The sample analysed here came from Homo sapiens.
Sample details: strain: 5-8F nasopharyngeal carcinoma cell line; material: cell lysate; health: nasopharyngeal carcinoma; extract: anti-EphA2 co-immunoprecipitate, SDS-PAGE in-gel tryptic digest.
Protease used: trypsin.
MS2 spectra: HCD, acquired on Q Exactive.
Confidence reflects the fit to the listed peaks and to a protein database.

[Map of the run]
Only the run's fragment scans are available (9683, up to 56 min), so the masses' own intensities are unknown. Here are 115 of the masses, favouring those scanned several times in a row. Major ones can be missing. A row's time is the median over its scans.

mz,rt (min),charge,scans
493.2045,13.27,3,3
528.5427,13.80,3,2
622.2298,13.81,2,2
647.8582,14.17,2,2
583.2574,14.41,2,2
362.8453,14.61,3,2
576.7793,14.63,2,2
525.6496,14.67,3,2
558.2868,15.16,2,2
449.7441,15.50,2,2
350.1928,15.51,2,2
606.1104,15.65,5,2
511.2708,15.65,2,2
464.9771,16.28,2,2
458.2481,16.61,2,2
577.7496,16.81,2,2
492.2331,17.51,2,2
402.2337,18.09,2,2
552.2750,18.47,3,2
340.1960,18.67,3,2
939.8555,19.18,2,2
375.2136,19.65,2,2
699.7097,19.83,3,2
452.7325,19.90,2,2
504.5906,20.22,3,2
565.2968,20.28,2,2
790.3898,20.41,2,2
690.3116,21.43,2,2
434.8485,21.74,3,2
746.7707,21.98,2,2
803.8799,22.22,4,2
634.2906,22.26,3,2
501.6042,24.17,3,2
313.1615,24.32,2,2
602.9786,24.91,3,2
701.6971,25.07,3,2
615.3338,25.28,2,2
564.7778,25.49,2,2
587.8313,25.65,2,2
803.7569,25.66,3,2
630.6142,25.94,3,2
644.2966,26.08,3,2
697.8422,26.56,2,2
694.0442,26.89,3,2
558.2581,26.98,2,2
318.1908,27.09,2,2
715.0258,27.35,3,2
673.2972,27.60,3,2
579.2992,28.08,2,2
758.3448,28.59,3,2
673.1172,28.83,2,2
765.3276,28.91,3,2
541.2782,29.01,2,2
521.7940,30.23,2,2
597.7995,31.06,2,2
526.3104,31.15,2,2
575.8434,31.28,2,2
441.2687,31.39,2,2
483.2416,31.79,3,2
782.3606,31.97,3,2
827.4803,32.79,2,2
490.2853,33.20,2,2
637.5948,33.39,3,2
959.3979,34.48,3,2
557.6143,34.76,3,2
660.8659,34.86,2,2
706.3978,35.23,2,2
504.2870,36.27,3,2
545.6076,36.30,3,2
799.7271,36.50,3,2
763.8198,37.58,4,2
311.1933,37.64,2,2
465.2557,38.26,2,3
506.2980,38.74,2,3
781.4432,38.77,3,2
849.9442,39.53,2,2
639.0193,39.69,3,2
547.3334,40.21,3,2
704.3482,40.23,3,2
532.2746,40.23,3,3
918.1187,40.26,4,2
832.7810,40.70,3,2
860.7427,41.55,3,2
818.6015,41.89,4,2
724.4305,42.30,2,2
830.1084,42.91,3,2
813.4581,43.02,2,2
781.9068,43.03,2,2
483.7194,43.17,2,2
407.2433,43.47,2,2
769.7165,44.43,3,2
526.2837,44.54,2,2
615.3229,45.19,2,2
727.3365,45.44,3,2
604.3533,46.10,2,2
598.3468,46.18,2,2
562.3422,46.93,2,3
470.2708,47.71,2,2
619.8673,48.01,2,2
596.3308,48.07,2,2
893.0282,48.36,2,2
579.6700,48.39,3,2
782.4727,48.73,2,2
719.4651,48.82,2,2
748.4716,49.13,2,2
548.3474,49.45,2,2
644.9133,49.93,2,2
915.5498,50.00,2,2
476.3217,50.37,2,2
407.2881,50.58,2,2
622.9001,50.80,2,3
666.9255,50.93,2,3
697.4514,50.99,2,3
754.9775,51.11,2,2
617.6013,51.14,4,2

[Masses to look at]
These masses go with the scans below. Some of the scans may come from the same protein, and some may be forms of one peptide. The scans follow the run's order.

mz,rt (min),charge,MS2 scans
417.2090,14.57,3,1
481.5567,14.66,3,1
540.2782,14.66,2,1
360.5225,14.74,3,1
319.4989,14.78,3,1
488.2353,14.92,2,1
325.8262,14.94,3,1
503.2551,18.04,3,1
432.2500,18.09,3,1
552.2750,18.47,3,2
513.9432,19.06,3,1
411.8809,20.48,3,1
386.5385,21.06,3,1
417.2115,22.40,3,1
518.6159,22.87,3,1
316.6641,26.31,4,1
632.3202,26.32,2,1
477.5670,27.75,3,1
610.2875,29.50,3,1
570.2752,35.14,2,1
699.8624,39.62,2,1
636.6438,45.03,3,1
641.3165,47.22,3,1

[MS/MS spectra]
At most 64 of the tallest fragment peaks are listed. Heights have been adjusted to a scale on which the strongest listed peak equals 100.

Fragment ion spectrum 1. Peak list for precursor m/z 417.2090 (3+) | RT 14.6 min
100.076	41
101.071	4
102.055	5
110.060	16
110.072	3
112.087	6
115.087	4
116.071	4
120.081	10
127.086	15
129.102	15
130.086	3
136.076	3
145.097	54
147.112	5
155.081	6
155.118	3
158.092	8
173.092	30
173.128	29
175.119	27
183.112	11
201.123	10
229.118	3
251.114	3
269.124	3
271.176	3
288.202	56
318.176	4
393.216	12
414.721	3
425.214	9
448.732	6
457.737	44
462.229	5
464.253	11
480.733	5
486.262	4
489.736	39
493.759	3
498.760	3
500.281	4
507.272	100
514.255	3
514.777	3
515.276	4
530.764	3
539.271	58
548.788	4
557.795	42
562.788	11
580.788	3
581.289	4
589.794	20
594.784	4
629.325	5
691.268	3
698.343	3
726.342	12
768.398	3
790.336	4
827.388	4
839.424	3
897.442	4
Matched peaks: 102.055 = Imm-E; 112.087 = Imm-R-NH3; 145.097 = a2; 155.081 = b2-H2O; 158.092 = y1-NH3; 173.092 = b2; 175.119 = y1; 271.176 = y2-NH3; 288.202 = y2; 393.216 = y6-CH4SO++; 425.214 = y6++; 457.737 = y7-CH4SO++; 480.733 = y7-H2O++; 489.736 = y7++; 500.281 = y4-CH4SO; 507.272 = y8-CH4SO++; 539.271 = y8++; 557.795 = y9-CH4SO++; 580.788 = y9-H2O++; 581.289 = y9-H2O++ 13C; 589.794 = y9++; 629.325 = y5-CH4SO
Putative peptide: ATVEREM[+15.9949]ELR
Posterior probability: 99%

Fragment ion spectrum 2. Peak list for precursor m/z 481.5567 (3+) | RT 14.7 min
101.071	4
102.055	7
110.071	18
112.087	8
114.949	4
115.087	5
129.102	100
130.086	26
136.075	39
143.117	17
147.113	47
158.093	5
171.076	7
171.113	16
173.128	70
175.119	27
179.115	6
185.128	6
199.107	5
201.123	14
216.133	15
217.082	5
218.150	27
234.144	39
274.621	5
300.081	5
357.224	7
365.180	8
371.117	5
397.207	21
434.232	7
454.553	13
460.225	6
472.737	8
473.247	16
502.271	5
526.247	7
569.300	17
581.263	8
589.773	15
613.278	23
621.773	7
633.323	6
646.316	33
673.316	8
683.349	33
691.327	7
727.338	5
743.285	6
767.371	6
Matched peaks: 102.055 = Imm-E; 112.087 = Imm-R-NH3; 129.102 = y1-H2O; 130.086 = y1-NH3; 136.075 = Imm-Y; 147.113 = y1; 173.128 = a2; 179.115 = b3++; 199.107 = y3++; 201.123 = b2; 216.133 = y2-H2O; 217.082 = internal SE; 234.144 = y2; 357.224 = b3; 397.207 = y3; 460.225 = p-CH4SO+++; 526.247 = y4; 569.300 = b5; 589.773 = y10-CH4SO++; 613.278 = y5; 621.773 = y10++; 683.349 = b6; 743.285 = y6-NH3
Putative peptide: SIRPDNM[+15.9949]SEYSK
Posterior probability: 99%

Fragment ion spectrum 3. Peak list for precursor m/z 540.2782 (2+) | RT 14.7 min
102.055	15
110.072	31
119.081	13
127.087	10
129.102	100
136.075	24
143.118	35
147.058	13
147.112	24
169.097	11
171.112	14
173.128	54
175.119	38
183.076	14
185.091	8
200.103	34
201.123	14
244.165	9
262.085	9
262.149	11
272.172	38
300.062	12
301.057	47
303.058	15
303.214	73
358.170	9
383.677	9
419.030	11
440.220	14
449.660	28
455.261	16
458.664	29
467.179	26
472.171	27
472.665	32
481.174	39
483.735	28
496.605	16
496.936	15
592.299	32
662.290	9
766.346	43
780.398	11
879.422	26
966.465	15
Matched peaks: 173.128 = a2; 175.119 = y1; 201.123 = b2; 303.214 = y2; 383.677 = y6++; 440.220 = y7++; 483.735 = y8++; 592.299 = y5; 766.346 = y6; 879.422 = y7; 966.465 = y8
Putative peptide: ISIC[+71.0371]SSDKR
Posterior probability: 90%

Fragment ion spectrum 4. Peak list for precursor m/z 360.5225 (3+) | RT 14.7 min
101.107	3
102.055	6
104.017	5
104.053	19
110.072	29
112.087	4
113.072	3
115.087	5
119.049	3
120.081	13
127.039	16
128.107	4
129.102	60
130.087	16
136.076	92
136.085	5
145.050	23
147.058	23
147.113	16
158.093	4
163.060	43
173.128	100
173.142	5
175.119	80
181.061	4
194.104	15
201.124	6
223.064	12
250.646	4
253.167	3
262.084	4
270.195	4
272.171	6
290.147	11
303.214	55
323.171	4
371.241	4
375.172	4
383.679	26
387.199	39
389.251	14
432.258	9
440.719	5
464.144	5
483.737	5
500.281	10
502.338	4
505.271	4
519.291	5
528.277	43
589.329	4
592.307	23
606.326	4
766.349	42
Matched peaks: nothing assigned
Putative peptide: unknown

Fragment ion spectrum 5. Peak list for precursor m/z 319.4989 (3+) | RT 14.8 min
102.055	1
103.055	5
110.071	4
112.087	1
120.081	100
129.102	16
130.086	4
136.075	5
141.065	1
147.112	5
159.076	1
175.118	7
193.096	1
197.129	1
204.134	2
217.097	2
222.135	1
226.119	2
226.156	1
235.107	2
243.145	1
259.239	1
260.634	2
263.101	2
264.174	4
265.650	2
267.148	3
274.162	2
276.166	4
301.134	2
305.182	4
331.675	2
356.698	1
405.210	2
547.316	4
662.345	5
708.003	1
Matched peaks: 120.081 = Imm-F; 129.102 = y1-H2O; 130.086 = y1-NH3; 141.065 = internal TG-H2O; 147.112 = y1; 159.076 = internal TG; 204.134 = y2; 235.107 = internal FD-CO; 243.145 = internal NK; 263.101 = internal FD; 265.650 = y5-NH3++; 267.148 = a2; 274.162 = y5++; 305.182 = y3; 331.675 = y6++; 405.210 = y7++; 547.316 = y5; 662.345 = y6
Putative peptide: FFDNKTGK
Posterior probability: 99%

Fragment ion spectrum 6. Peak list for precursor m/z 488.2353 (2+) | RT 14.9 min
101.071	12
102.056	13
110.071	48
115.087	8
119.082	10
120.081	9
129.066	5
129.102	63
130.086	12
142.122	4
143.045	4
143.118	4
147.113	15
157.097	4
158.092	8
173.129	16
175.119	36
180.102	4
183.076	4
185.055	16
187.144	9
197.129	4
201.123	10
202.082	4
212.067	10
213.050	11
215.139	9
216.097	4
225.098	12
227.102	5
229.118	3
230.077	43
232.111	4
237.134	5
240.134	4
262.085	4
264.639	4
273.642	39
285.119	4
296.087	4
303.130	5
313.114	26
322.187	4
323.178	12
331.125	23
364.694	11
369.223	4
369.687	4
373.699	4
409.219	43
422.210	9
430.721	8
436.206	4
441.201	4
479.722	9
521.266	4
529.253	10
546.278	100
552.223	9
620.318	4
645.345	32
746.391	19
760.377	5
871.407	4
Matched peaks: 110.071 = Imm-H; 120.081 = Imm-F; 158.092 = y1-NH3; 173.129 = internal TV-CO; 175.119 = y1; 201.123 = internal TV; 202.082 = a2; 212.067 = b2-H2O; 213.050 = b2-NH3; 216.097 = internal NT; 225.098 = internal HS; 230.077 = b2; 237.134 = internal VH; 264.639 = y4-H2O++; 273.642 = y4++; 303.130 = a3; 313.114 = b3-H2O; 322.187 = y2; 323.178 = y5++; 331.125 = b3; 364.694 = y6-H2O++; 373.699 = y6++; 409.219 = y3; 422.210 = y7-NH3++; 430.721 = y7++; 479.722 = p-NH3++; 529.253 = y4-NH3; 546.278 = y4; 645.345 = y5; 746.391 = y6
Putative peptide: DNTVHSFR
Posterior probability: 99%

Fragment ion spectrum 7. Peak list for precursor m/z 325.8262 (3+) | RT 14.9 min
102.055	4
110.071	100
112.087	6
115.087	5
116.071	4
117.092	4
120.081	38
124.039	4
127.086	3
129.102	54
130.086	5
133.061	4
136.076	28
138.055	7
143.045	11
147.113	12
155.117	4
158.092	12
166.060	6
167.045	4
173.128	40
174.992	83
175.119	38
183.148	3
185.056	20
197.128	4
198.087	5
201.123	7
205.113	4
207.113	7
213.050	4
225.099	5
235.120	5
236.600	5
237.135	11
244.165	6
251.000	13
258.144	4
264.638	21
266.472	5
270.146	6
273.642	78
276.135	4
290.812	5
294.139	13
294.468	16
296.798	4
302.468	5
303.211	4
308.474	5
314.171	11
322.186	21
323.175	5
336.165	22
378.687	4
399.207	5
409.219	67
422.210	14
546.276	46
Same neutral mass as scan 6, in a different charge state and at about the same time. Shared peaks include that scan's y1, y2, y3, y4, y4++ and y5++.
Matched peaks: 110.071 = Imm-H; 112.087 = Imm-R-NH3; 120.081 = Imm-F; 158.092 = y1-NH3; 173.128 = internal TV-CO; 175.119 = y1; 201.123 = internal TV; 205.113 = y3++; 213.050 = b2-NH3; 225.099 = internal HS; 237.135 = internal VH; 264.638 = y4-H2O++; 273.642 = y4++; 314.171 = y5-H2O++; 322.186 = y2; 323.175 = y5++; 409.219 = y3; 422.210 = y7-NH3++; 546.276 = y4
Putative peptide: DNTVHSFR
Posterior probability: 98%

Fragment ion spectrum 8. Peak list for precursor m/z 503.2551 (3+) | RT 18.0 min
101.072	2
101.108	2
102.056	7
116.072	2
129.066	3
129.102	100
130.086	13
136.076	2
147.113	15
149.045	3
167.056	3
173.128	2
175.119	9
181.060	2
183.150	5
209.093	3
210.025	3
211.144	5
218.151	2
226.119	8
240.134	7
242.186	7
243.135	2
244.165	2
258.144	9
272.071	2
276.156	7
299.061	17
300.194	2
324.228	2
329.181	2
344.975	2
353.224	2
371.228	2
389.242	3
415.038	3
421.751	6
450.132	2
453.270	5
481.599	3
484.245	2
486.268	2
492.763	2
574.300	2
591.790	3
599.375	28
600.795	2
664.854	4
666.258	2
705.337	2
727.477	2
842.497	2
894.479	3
Matched peaks: 101.108 = a1; 102.056 = Imm-E; 129.102 = b2++; 175.119 = y1; 242.186 = b4++; 421.751 = b7++; 842.497 = b7
Putative peptide: KKIIETENMMDR
Posterior probability: 90%

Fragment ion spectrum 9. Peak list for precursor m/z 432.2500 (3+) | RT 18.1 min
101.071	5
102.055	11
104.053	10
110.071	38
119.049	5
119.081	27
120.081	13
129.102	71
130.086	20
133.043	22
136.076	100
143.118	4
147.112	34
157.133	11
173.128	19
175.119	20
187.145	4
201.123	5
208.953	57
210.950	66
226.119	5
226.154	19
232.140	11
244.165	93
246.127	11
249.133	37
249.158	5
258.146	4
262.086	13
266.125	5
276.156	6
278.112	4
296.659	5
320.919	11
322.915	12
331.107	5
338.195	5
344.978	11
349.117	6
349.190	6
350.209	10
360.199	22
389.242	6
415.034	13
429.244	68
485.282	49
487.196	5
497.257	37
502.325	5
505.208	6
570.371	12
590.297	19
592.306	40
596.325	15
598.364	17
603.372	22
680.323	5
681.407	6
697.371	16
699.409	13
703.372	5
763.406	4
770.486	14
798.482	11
Matched peaks: 101.071 = Imm-Q; 110.071 = Imm-H; 175.119 = y1; 232.140 = y2; 249.133 = y4++; 349.190 = y6++; 350.209 = b7++; 360.199 = y3; 485.282 = b5; 497.257 = y4; 570.371 = a6; 596.325 = y5; 598.364 = b6; 681.407 = b7-H2O; 697.371 = y6; 699.409 = b7; 770.486 = a8; 798.482 = b8
Putative peptide: RSALGITVHQGR
Posterior probability: 99%

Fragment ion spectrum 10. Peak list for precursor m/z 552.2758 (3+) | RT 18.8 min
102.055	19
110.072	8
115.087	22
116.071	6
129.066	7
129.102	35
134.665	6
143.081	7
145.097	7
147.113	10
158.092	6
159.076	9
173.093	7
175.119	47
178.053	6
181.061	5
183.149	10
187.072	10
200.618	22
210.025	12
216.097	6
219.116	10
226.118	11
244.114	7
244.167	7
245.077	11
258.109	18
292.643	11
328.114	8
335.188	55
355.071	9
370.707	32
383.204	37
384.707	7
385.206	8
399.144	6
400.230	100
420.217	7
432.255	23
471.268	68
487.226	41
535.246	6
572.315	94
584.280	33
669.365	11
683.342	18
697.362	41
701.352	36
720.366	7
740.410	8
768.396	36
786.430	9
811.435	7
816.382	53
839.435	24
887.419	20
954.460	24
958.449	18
Matched peaks: 115.087 = internal AA-CO; 143.081 = internal AA; 158.092 = y1-NH3; 159.076 = internal SA; 175.119 = y1; 187.072 = internal AD; 200.618 = y3++; 216.097 = b2; 226.118 = internal PQ; 244.114 = b4++; 258.109 = internal AAD; 292.643 = b5++; 383.204 = y3-NH3; 384.707 = b7++; 400.230 = y3; 420.217 = b8++; 471.268 = y4; 487.226 = b4; 584.280 = b5; 669.365 = a6; 683.342 = y6-H2O; 697.362 = b6; 701.352 = y6; 720.366 = y13++; 768.396 = b7; 811.435 = a8; 816.382 = y7; 839.435 = b8; 887.419 = y8; 954.460 = b9; 958.449 = y9
Putative peptide: SQRDPLAADE[+14.0157]SAPQR
Posterior probability: 25%

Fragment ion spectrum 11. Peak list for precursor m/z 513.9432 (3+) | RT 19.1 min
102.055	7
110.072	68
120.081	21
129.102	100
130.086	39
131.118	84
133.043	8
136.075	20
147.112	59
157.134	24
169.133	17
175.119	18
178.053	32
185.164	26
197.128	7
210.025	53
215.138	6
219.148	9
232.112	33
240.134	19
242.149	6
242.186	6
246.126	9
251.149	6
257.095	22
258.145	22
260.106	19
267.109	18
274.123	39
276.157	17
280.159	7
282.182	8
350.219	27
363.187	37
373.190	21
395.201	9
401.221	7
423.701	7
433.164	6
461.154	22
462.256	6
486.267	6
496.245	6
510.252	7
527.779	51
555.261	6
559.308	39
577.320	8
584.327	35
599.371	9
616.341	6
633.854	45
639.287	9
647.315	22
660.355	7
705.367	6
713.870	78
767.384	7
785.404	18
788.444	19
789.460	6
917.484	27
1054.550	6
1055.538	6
Matched peaks: 102.055 = Imm-E; 110.072 = Imm-H; 129.102 = y1-H2O; 130.086 = y1-NH3; 133.043 = Imm-C(cam); 147.112 = y1; 169.133 = internal PV-CO; 197.128 = internal PV; 232.112 = internal C[+57.0215]V-CO; 246.126 = a2; 251.149 = internal LH; 258.145 = y2-H2O; 260.106 = internal C[+57.0215]V; 267.109 = internal HE; 274.123 = b2; 276.157 = y2; 280.159 = y5++; 350.219 = internal VLH; 363.187 = y3; 373.190 = b3; 395.201 = internal HEK; 462.256 = y4; 486.267 = b4; 510.252 = internal C[+57.0215]VLH; 527.779 = y9++; 559.308 = y5; 584.327 = y10++; 633.854 = y11++; 660.355 = y6; 713.870 = y12++; 788.444 = y7; 917.484 = y8; 1054.550 = y9
Putative peptide: LC[+57.0215]VLHEKTPVSEK
Posterior probability: 99%

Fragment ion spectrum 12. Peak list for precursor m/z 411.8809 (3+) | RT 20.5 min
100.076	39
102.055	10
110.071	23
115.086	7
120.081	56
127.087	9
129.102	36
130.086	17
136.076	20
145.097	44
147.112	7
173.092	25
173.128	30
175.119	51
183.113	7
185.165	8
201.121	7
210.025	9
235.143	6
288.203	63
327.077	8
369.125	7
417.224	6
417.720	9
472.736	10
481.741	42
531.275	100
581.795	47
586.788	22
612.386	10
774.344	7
Relative to scan 1, this peptide measures about 15.98 Da lighter. Shared peaks include that scan's b2, y1 and y2. Shifted by that mass, divided by the ion's charge: that scan's y6++ to 417.224, y7++ to 481.741, y8++ to 531.275, y9++ to 581.795.
Matched peaks: 102.055 = Imm-E; 145.097 = a2; 173.092 = b2; 173.128 = internal TV-CO; 175.119 = y1; 183.113 = internal TV-H2O; 201.121 = internal TV; 288.203 = y2; 417.224 = y6++; 472.736 = y7-H2O++; 481.741 = y7++; 531.275 = y8++; 581.795 = y9++
Putative peptide: ATVEREMELR
Posterior probability: 99%

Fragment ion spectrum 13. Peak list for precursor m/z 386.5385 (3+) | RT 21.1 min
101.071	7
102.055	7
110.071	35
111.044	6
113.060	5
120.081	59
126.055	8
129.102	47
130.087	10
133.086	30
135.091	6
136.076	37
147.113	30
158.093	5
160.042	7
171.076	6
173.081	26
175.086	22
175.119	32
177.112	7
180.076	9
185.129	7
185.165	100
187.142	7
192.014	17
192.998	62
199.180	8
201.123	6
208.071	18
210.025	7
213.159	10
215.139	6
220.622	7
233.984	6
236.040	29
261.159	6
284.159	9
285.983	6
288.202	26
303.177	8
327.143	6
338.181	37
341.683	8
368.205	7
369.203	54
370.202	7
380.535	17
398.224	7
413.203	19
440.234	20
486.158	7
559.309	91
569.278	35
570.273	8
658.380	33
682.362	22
Matched peaks: 101.071 = a1; 102.055 = Imm-E; 110.071 = Imm-H; 120.081 = Imm-F; 158.093 = y1-NH3; 175.119 = y1; 220.622 = y3++; 303.177 = y2; 341.683 = y5++; 380.535 = p-H2O+++; 398.224 = y6++; 440.234 = y3; 569.278 = y4; 682.362 = y5
Putative peptide: QSFLIEHQR
Posterior probability: 99%

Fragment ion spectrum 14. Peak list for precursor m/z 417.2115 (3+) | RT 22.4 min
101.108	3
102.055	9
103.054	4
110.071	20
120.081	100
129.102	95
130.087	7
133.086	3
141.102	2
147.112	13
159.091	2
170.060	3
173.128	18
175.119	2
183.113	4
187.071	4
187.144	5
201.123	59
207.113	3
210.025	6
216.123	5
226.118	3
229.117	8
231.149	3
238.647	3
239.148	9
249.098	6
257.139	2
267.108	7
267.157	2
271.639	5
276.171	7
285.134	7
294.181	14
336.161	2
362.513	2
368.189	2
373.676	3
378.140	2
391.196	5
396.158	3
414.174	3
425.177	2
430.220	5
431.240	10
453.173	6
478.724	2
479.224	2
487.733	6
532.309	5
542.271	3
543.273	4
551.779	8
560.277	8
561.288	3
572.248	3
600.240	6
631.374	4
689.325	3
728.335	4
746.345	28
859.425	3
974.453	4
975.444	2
Matched peaks: 101.108 = Imm-K; 102.055 = Imm-E; 110.071 = Imm-H; 120.081 = Imm-F; 129.102 = y1-H2O; 130.087 = y1-NH3; 147.112 = y1; 187.071 = internal GE; 201.123 = internal DL-CO; 216.123 = y3++; 229.117 = internal DL; 249.098 = internal EH-H2O; 257.139 = internal HF-CO; 267.108 = internal EH; 271.639 = y4-H2O++; 276.171 = b2; 285.134 = internal HF; 294.181 = y2; 336.161 = y5-H2O++; 368.189 = y9+++; 373.676 = y6++; 391.196 = b3; 414.174 = internal EHF; 430.220 = y7++; 431.240 = y3; 453.173 = internal GEEH; 478.724 = b8++; 479.224 = y8-NH3++; 487.733 = y8++; 542.271 = y4-H2O; 543.273 = y9-NH3++; 551.779 = y9++; 560.277 = y4; 689.325 = y5; 728.335 = y6-H2O; 746.345 = y6; 859.425 = y7; 974.453 = y8
Putative peptide: FKDLGEEHFK
Posterior probability: 99%

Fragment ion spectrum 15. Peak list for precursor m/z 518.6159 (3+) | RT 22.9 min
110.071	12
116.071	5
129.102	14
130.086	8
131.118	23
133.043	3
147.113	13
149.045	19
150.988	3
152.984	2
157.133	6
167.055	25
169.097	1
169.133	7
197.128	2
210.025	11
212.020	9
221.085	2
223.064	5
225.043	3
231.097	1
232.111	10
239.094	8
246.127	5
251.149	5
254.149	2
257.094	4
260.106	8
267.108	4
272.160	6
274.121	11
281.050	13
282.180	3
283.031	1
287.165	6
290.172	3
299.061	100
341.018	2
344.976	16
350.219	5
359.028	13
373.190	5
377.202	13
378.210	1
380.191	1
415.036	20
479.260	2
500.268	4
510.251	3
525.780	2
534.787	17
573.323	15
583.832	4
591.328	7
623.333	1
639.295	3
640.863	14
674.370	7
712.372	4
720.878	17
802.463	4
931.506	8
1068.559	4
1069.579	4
Compared with scan 11, this peptide measures about 14.02 Da heavier. Shared peaks include that scan's b2, b3 and y1. Shifted by that mass, divided by the ion's charge: scan 11's y2 to 290.172, y3 to 377.202, y5 to 573.323, y5++ to 287.165, y6 to 674.370.
Matched peaks: 110.071 = Imm-H; 129.102 = y1-H2O; 130.086 = y1-NH3; 133.043 = Imm-C(cam); 147.113 = y1; 246.127 = a2; 272.160 = y2-H2O; 274.121 = b2; 287.165 = y5++; 290.172 = y2; 350.219 = internal VLH; 373.190 = b3; 377.202 = y3; 380.191 = internal LHE; 479.260 = internal VLHE; 510.251 = internal C[+57.0215]VLH; 525.780 = y9-H2O++; 534.787 = y9++; 573.323 = y5; 591.328 = y10++; 623.333 = b5; 640.863 = y11++; 674.370 = y6; 720.878 = y12++; 802.463 = y7; 931.506 = y8; 1068.559 = y9
Putative peptide: LC[+57.0215]VLHEKTPVSE[+14.0157]K
Posterior probability: 90%

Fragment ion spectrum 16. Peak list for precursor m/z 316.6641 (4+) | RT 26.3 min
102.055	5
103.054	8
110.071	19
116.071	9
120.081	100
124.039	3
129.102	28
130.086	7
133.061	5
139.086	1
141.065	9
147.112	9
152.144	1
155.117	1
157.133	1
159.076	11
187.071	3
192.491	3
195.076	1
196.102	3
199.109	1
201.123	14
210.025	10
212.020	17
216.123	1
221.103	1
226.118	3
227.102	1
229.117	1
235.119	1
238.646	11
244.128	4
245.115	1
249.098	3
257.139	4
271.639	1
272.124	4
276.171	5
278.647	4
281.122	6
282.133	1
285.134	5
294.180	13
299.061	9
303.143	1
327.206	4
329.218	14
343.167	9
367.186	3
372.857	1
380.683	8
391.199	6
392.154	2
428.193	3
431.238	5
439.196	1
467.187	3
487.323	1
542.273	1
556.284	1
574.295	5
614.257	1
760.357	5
Compared with scan 14, this peptide measures about 14.01 Da heavier. The peaks in common include scan 14's b2, b3, y1, y2, y3 and y3++. Shifted by that mass, divided by the ion's charge: scan 14's y4 to 574.295, y6 to 760.357, y6++ to 380.683, y9+++ to 372.857.
Matched peaks: 102.055 = Imm-E; 110.071 = Imm-H; 120.081 = Imm-F; 129.102 = y1-H2O; 130.086 = y1-NH3; 147.112 = y1; 159.076 = internal GE-CO; 187.071 = internal GE; 196.102 = b3++; 201.123 = internal DL-CO; 216.123 = y3++; 229.117 = internal DL; 235.119 = y5+++; 244.128 = b4-NH3++; 257.139 = internal HF-CO; 276.171 = b2; 278.647 = y4-H2O++; 281.122 = internal E[+14.0157]H; 285.134 = internal HF; 294.180 = y2; 343.167 = y5-H2O++; 372.857 = y9+++; 380.683 = y6++; 391.199 = b3; 428.193 = internal E[+14.0157]HF; 431.238 = y3; 467.187 = internal GEE[+14.0157]H; 556.284 = y4-H2O; 574.295 = y4; 760.357 = y6
Putative peptide: FKDLGEE[+14.0157]HFK
Posterior probability: 85%

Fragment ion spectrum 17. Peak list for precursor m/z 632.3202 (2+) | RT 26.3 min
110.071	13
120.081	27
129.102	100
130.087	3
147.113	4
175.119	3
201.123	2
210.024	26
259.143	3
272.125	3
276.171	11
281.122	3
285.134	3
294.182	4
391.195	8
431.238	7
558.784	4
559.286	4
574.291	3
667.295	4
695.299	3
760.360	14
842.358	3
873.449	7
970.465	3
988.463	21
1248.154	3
The same neutral mass as scan 16, in a different charge state and at about the same time. Recurring here: that scan's b2, b3, y1, y2, y3, y4 and y6.
Matched peaks: 110.071 = Imm-H; 120.081 = Imm-F; 129.102 = y1-H2O; 130.087 = y1-NH3; 147.113 = y1; 259.143 = b2-NH3; 276.171 = b2; 281.122 = internal E[+14.0157]H; 285.134 = internal HF; 294.182 = y2; 391.195 = b3; 431.238 = y3; 558.784 = y9++; 559.286 = y9++ 13C; 574.291 = y4; 760.360 = y6; 873.449 = y7; 970.465 = b8; 988.463 = y8
Putative peptide: FKDLGEE[+14.0157]HFK
Posterior probability: 80%
Close rivals: FKDLGE[+14.0157]EHFK (10%)

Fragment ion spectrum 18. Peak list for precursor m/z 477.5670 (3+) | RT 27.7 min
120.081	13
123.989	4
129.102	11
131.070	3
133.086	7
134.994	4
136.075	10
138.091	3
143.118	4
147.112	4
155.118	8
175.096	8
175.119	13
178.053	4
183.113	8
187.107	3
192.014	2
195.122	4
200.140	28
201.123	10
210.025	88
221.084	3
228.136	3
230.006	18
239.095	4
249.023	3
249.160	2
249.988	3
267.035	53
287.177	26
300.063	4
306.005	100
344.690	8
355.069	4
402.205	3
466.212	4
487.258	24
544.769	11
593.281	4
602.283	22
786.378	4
Matched peaks: 175.119 = y1; 200.140 = a2; 228.136 = b2; 287.177 = y4++; 344.690 = y5++; 402.205 = y6++; 487.258 = y8++; 544.769 = y9++; 593.281 = y10-H2O++; 602.283 = y10++; 786.378 = y6-NH3
Putative peptide: NLDDGIDDERLR
Posterior probability: 99%

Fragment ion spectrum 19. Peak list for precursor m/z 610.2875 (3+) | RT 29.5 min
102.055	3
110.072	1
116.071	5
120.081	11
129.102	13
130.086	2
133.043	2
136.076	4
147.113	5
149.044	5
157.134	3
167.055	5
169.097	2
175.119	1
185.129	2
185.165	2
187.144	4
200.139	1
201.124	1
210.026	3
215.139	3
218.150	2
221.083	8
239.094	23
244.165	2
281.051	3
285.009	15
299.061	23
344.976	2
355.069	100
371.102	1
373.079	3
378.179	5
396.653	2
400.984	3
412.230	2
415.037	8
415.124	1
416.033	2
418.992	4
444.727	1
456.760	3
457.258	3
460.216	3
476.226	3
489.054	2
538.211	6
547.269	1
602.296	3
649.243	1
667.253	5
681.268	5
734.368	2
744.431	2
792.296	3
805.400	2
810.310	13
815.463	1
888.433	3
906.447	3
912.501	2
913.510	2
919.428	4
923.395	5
Matched peaks: 102.055 = Imm-E; 129.102 = y1-H2O; 130.086 = y1-NH3; 133.043 = Imm-C(cam); 136.076 = Imm-Y; 147.113 = y1; 157.134 = a2; 185.129 = b2; 200.139 = y2-H2O; 201.124 = y2-NH3; 218.150 = y2; 378.179 = y3; 396.653 = y6-H2O++; 444.727 = b8-H2O++; 538.211 = y4; 649.243 = y5-H2O; 667.253 = y5; 734.368 = b6; 792.296 = y6-H2O; 810.310 = y6; 923.395 = y7
Putative peptide: LAKEYEATLE[+14.0157]EC[+57.0215]C[+57.0215]AK
Posterior probability: 80%
Close rivals: LAKEYEATLEE[+14.0157]C[+57.0215]C[+57.0215]AK (10%)

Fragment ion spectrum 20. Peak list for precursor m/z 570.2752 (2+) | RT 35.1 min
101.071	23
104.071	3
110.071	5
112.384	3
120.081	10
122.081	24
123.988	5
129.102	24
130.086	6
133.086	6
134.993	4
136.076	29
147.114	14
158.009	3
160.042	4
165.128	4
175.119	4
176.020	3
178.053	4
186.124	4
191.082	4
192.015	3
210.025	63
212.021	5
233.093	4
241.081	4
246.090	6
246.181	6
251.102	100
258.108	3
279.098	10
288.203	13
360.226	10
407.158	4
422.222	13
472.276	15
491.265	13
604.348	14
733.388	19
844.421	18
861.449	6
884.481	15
Matched peaks: 101.071 = Imm-Q; 129.102 = y1-H2O; 130.086 = y1-NH3; 136.076 = Imm-Y; 147.114 = y1; 246.090 = internal MN; 246.181 = y2; 251.102 = a2; 258.108 = internal QE; 279.098 = b2; 360.226 = y3; 407.158 = b3; 422.222 = y7-H2O++; 491.265 = y4; 604.348 = y5; 733.388 = y6; 844.421 = y7-NH3; 861.449 = y7
Putative peptide: DYQELMNVK
Posterior probability: 99%

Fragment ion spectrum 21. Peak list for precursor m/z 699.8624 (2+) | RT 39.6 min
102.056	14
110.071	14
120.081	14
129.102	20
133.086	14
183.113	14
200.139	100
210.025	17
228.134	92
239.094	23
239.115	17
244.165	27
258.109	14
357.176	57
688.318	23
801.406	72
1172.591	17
Matched peaks: 102.056 = Imm-E; 129.102 = y1-H2O; 200.139 = a2; 228.134 = b2; 244.165 = y2; 258.109 = internal EQ; 357.176 = b3; 688.318 = y7; 801.406 = y8
Putative peptide: NLEQILNGGESPK
Posterior probability: 90%

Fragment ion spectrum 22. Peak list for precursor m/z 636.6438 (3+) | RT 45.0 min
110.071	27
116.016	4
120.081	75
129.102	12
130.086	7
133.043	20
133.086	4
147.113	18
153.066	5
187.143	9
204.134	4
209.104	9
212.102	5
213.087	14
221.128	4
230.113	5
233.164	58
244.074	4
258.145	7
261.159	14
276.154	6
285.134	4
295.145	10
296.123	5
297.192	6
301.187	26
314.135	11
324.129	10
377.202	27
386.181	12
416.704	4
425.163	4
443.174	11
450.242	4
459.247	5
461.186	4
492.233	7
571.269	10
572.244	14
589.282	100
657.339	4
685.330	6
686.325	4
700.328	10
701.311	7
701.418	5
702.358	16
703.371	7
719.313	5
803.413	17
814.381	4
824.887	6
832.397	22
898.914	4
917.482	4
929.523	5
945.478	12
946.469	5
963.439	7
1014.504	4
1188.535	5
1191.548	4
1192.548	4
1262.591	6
Matched peaks: 110.071 = Imm-H; 120.081 = Imm-F; 129.102 = y1-H2O; 130.086 = y1-NH3; 133.043 = Imm-C(cam); 147.113 = y1; 209.104 = internal HA; 213.087 = internal PD; 233.164 = a2; 258.145 = y2-H2O; 261.159 = b2; 276.154 = y2; 285.134 = internal FH; 295.145 = y5++; 296.123 = internal PDT-H2O; 314.135 = internal PDT; 324.129 = internal HAD; 377.202 = y3; 386.181 = internal TFH; 416.704 = b7++; 443.174 = internal PDTE; 492.233 = y4; 571.269 = y5-H2O; 589.282 = y5; 685.330 = y6-NH3; 700.328 = y12++; 702.358 = y6; 803.413 = y7; 814.381 = b7-H2O; 832.397 = b7; 917.482 = a8; 945.478 = b8; 963.439 = y8; 1188.535 = b10-H2O; 1191.548 = y10; 1192.548 = y10 13C; 1262.591 = y11
Putative peptide: LFTFHADIC[+57.0215]TLPDTEK
Posterior probability: 99%

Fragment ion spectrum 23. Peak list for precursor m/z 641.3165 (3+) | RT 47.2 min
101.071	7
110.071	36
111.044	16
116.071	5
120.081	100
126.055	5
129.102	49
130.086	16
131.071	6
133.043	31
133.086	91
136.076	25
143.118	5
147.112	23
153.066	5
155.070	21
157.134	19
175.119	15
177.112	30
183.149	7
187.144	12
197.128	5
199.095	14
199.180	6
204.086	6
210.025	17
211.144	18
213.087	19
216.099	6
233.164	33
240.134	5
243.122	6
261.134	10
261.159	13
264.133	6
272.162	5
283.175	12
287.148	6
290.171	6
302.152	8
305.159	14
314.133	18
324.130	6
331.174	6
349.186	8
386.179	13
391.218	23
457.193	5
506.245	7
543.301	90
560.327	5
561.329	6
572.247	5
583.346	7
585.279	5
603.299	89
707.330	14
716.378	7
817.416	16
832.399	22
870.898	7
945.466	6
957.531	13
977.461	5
Compared with scan 22, the neutral mass is about 14.02 Da heavier. The peaks in common include scan 22's b2, b7, b8 and y1. Moved by the same mass, divided by the ion's charge: scan 22's y2 to 290.171, y3 to 391.218, y4 to 506.245, y5 to 603.299, y5++ to 302.152.
Matched peaks: 110.071 = Imm-H; 120.081 = Imm-F; 129.102 = y1-H2O; 130.086 = y1-NH3; 133.043 = Imm-C(cam); 147.112 = y1; 233.164 = a2; 261.159 = b2; 272.162 = y2-H2O; 290.171 = y2; 302.152 = y5++; 314.133 = internal PDT; 324.130 = internal HAD; 386.179 = internal TFH; 391.218 = y3; 457.193 = internal PDTE[+14.0157]; 506.245 = y4; 585.279 = y5-H2O; 603.299 = y5; 707.330 = y12++; 716.378 = y6; 817.416 = y7; 832.399 = b7; 945.466 = b8; 977.461 = y8
Putative peptide: LFTFHADIC[+57.0215]TLPDTE[+14.0157]K
Posterior probability: 90%

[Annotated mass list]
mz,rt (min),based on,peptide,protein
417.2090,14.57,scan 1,ATVEREM[+15.9949]ELR,ATAD3A (or a close relative)
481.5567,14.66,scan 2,SIRPDNM[+15.9949]SEYSK,HDAC1 (or a close relative)
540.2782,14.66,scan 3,ISIC[+71.0371]SSDKR,HDAC1
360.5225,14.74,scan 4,unknown,-
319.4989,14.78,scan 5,FFDNKTGK,STRN3
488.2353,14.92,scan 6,DNTVHSFR,DDX52
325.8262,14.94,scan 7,DNTVHSFR,DDX52
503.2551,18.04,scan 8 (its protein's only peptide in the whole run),KKIIETENMMDR,ARMC8 (rests on one peptide)
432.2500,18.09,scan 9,RSALGITVHQGR,KEAP1
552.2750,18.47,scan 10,SQRDPLAADE[+14.0157]SAPQR (only a guess),"LTV1, if the peptide is right"
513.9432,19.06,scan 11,LC[+57.0215]VLHEKTPVSEK,"ALB of Bos taurus, a contaminant"
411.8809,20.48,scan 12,ATVEREMELR,ATAD3A (or a close relative)
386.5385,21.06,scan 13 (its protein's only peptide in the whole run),QSFLIEHQR,ZNF667 (rests on one peptide)
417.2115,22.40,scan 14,FKDLGEEHFK,"ALB of Bos taurus, a contaminant"
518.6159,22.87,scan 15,LC[+57.0215]VLHEKTPVSE[+14.0157]K,"ALB of Bos taurus, a contaminant"
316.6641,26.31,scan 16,FKDLGEE[+14.0157]HFK,"ALB of Bos taurus, a contaminant"
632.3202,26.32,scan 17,FKDLGEE[+14.0157]HFK (site uncertain),"ALB of Bos taurus, a contaminant"
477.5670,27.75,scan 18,NLDDGIDDERLR,PABPC1 (or a close relative)
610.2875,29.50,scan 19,LAKEYEATLE[+14.0157]EC[+57.0215]C[+57.0215]AK (site uncertain),"ALB of Bos taurus, a contaminant"
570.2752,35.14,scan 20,DYQELMNVK,"KRT2 (or a close relative), a contaminant"
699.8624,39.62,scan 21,NLEQILNGGESPK,STRN3
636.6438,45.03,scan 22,LFTFHADIC[+57.0215]TLPDTEK,"ALB of Bos taurus, a contaminant"
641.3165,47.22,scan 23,LFTFHADIC[+57.0215]TLPDTE[+14.0157]K,"ALB of Bos taurus, a contaminant"

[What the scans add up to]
- Scans 2 and 3: 2 peptides of Histone deacetylase 1 (HDAC1, Q13547). These scans cover residues 78-89 and 405-413 of its 482 residues. 1 of the peptides could also come from a close relative.
- Scans 5 and 21: 2 peptides of Striatin-3 (STRN3, Q13033). These scans cover residues 219-231 and 707-714 of its 797 residues.
- Scans 11, 14, 15, 16, 17, 19, 22 and 23: 4 peptides of Albumin (ALB, P02769, Bos taurus), a common contaminant. These scans cover residues 35-44, 372-386, 483-495 and 529-544 of its 607 residues.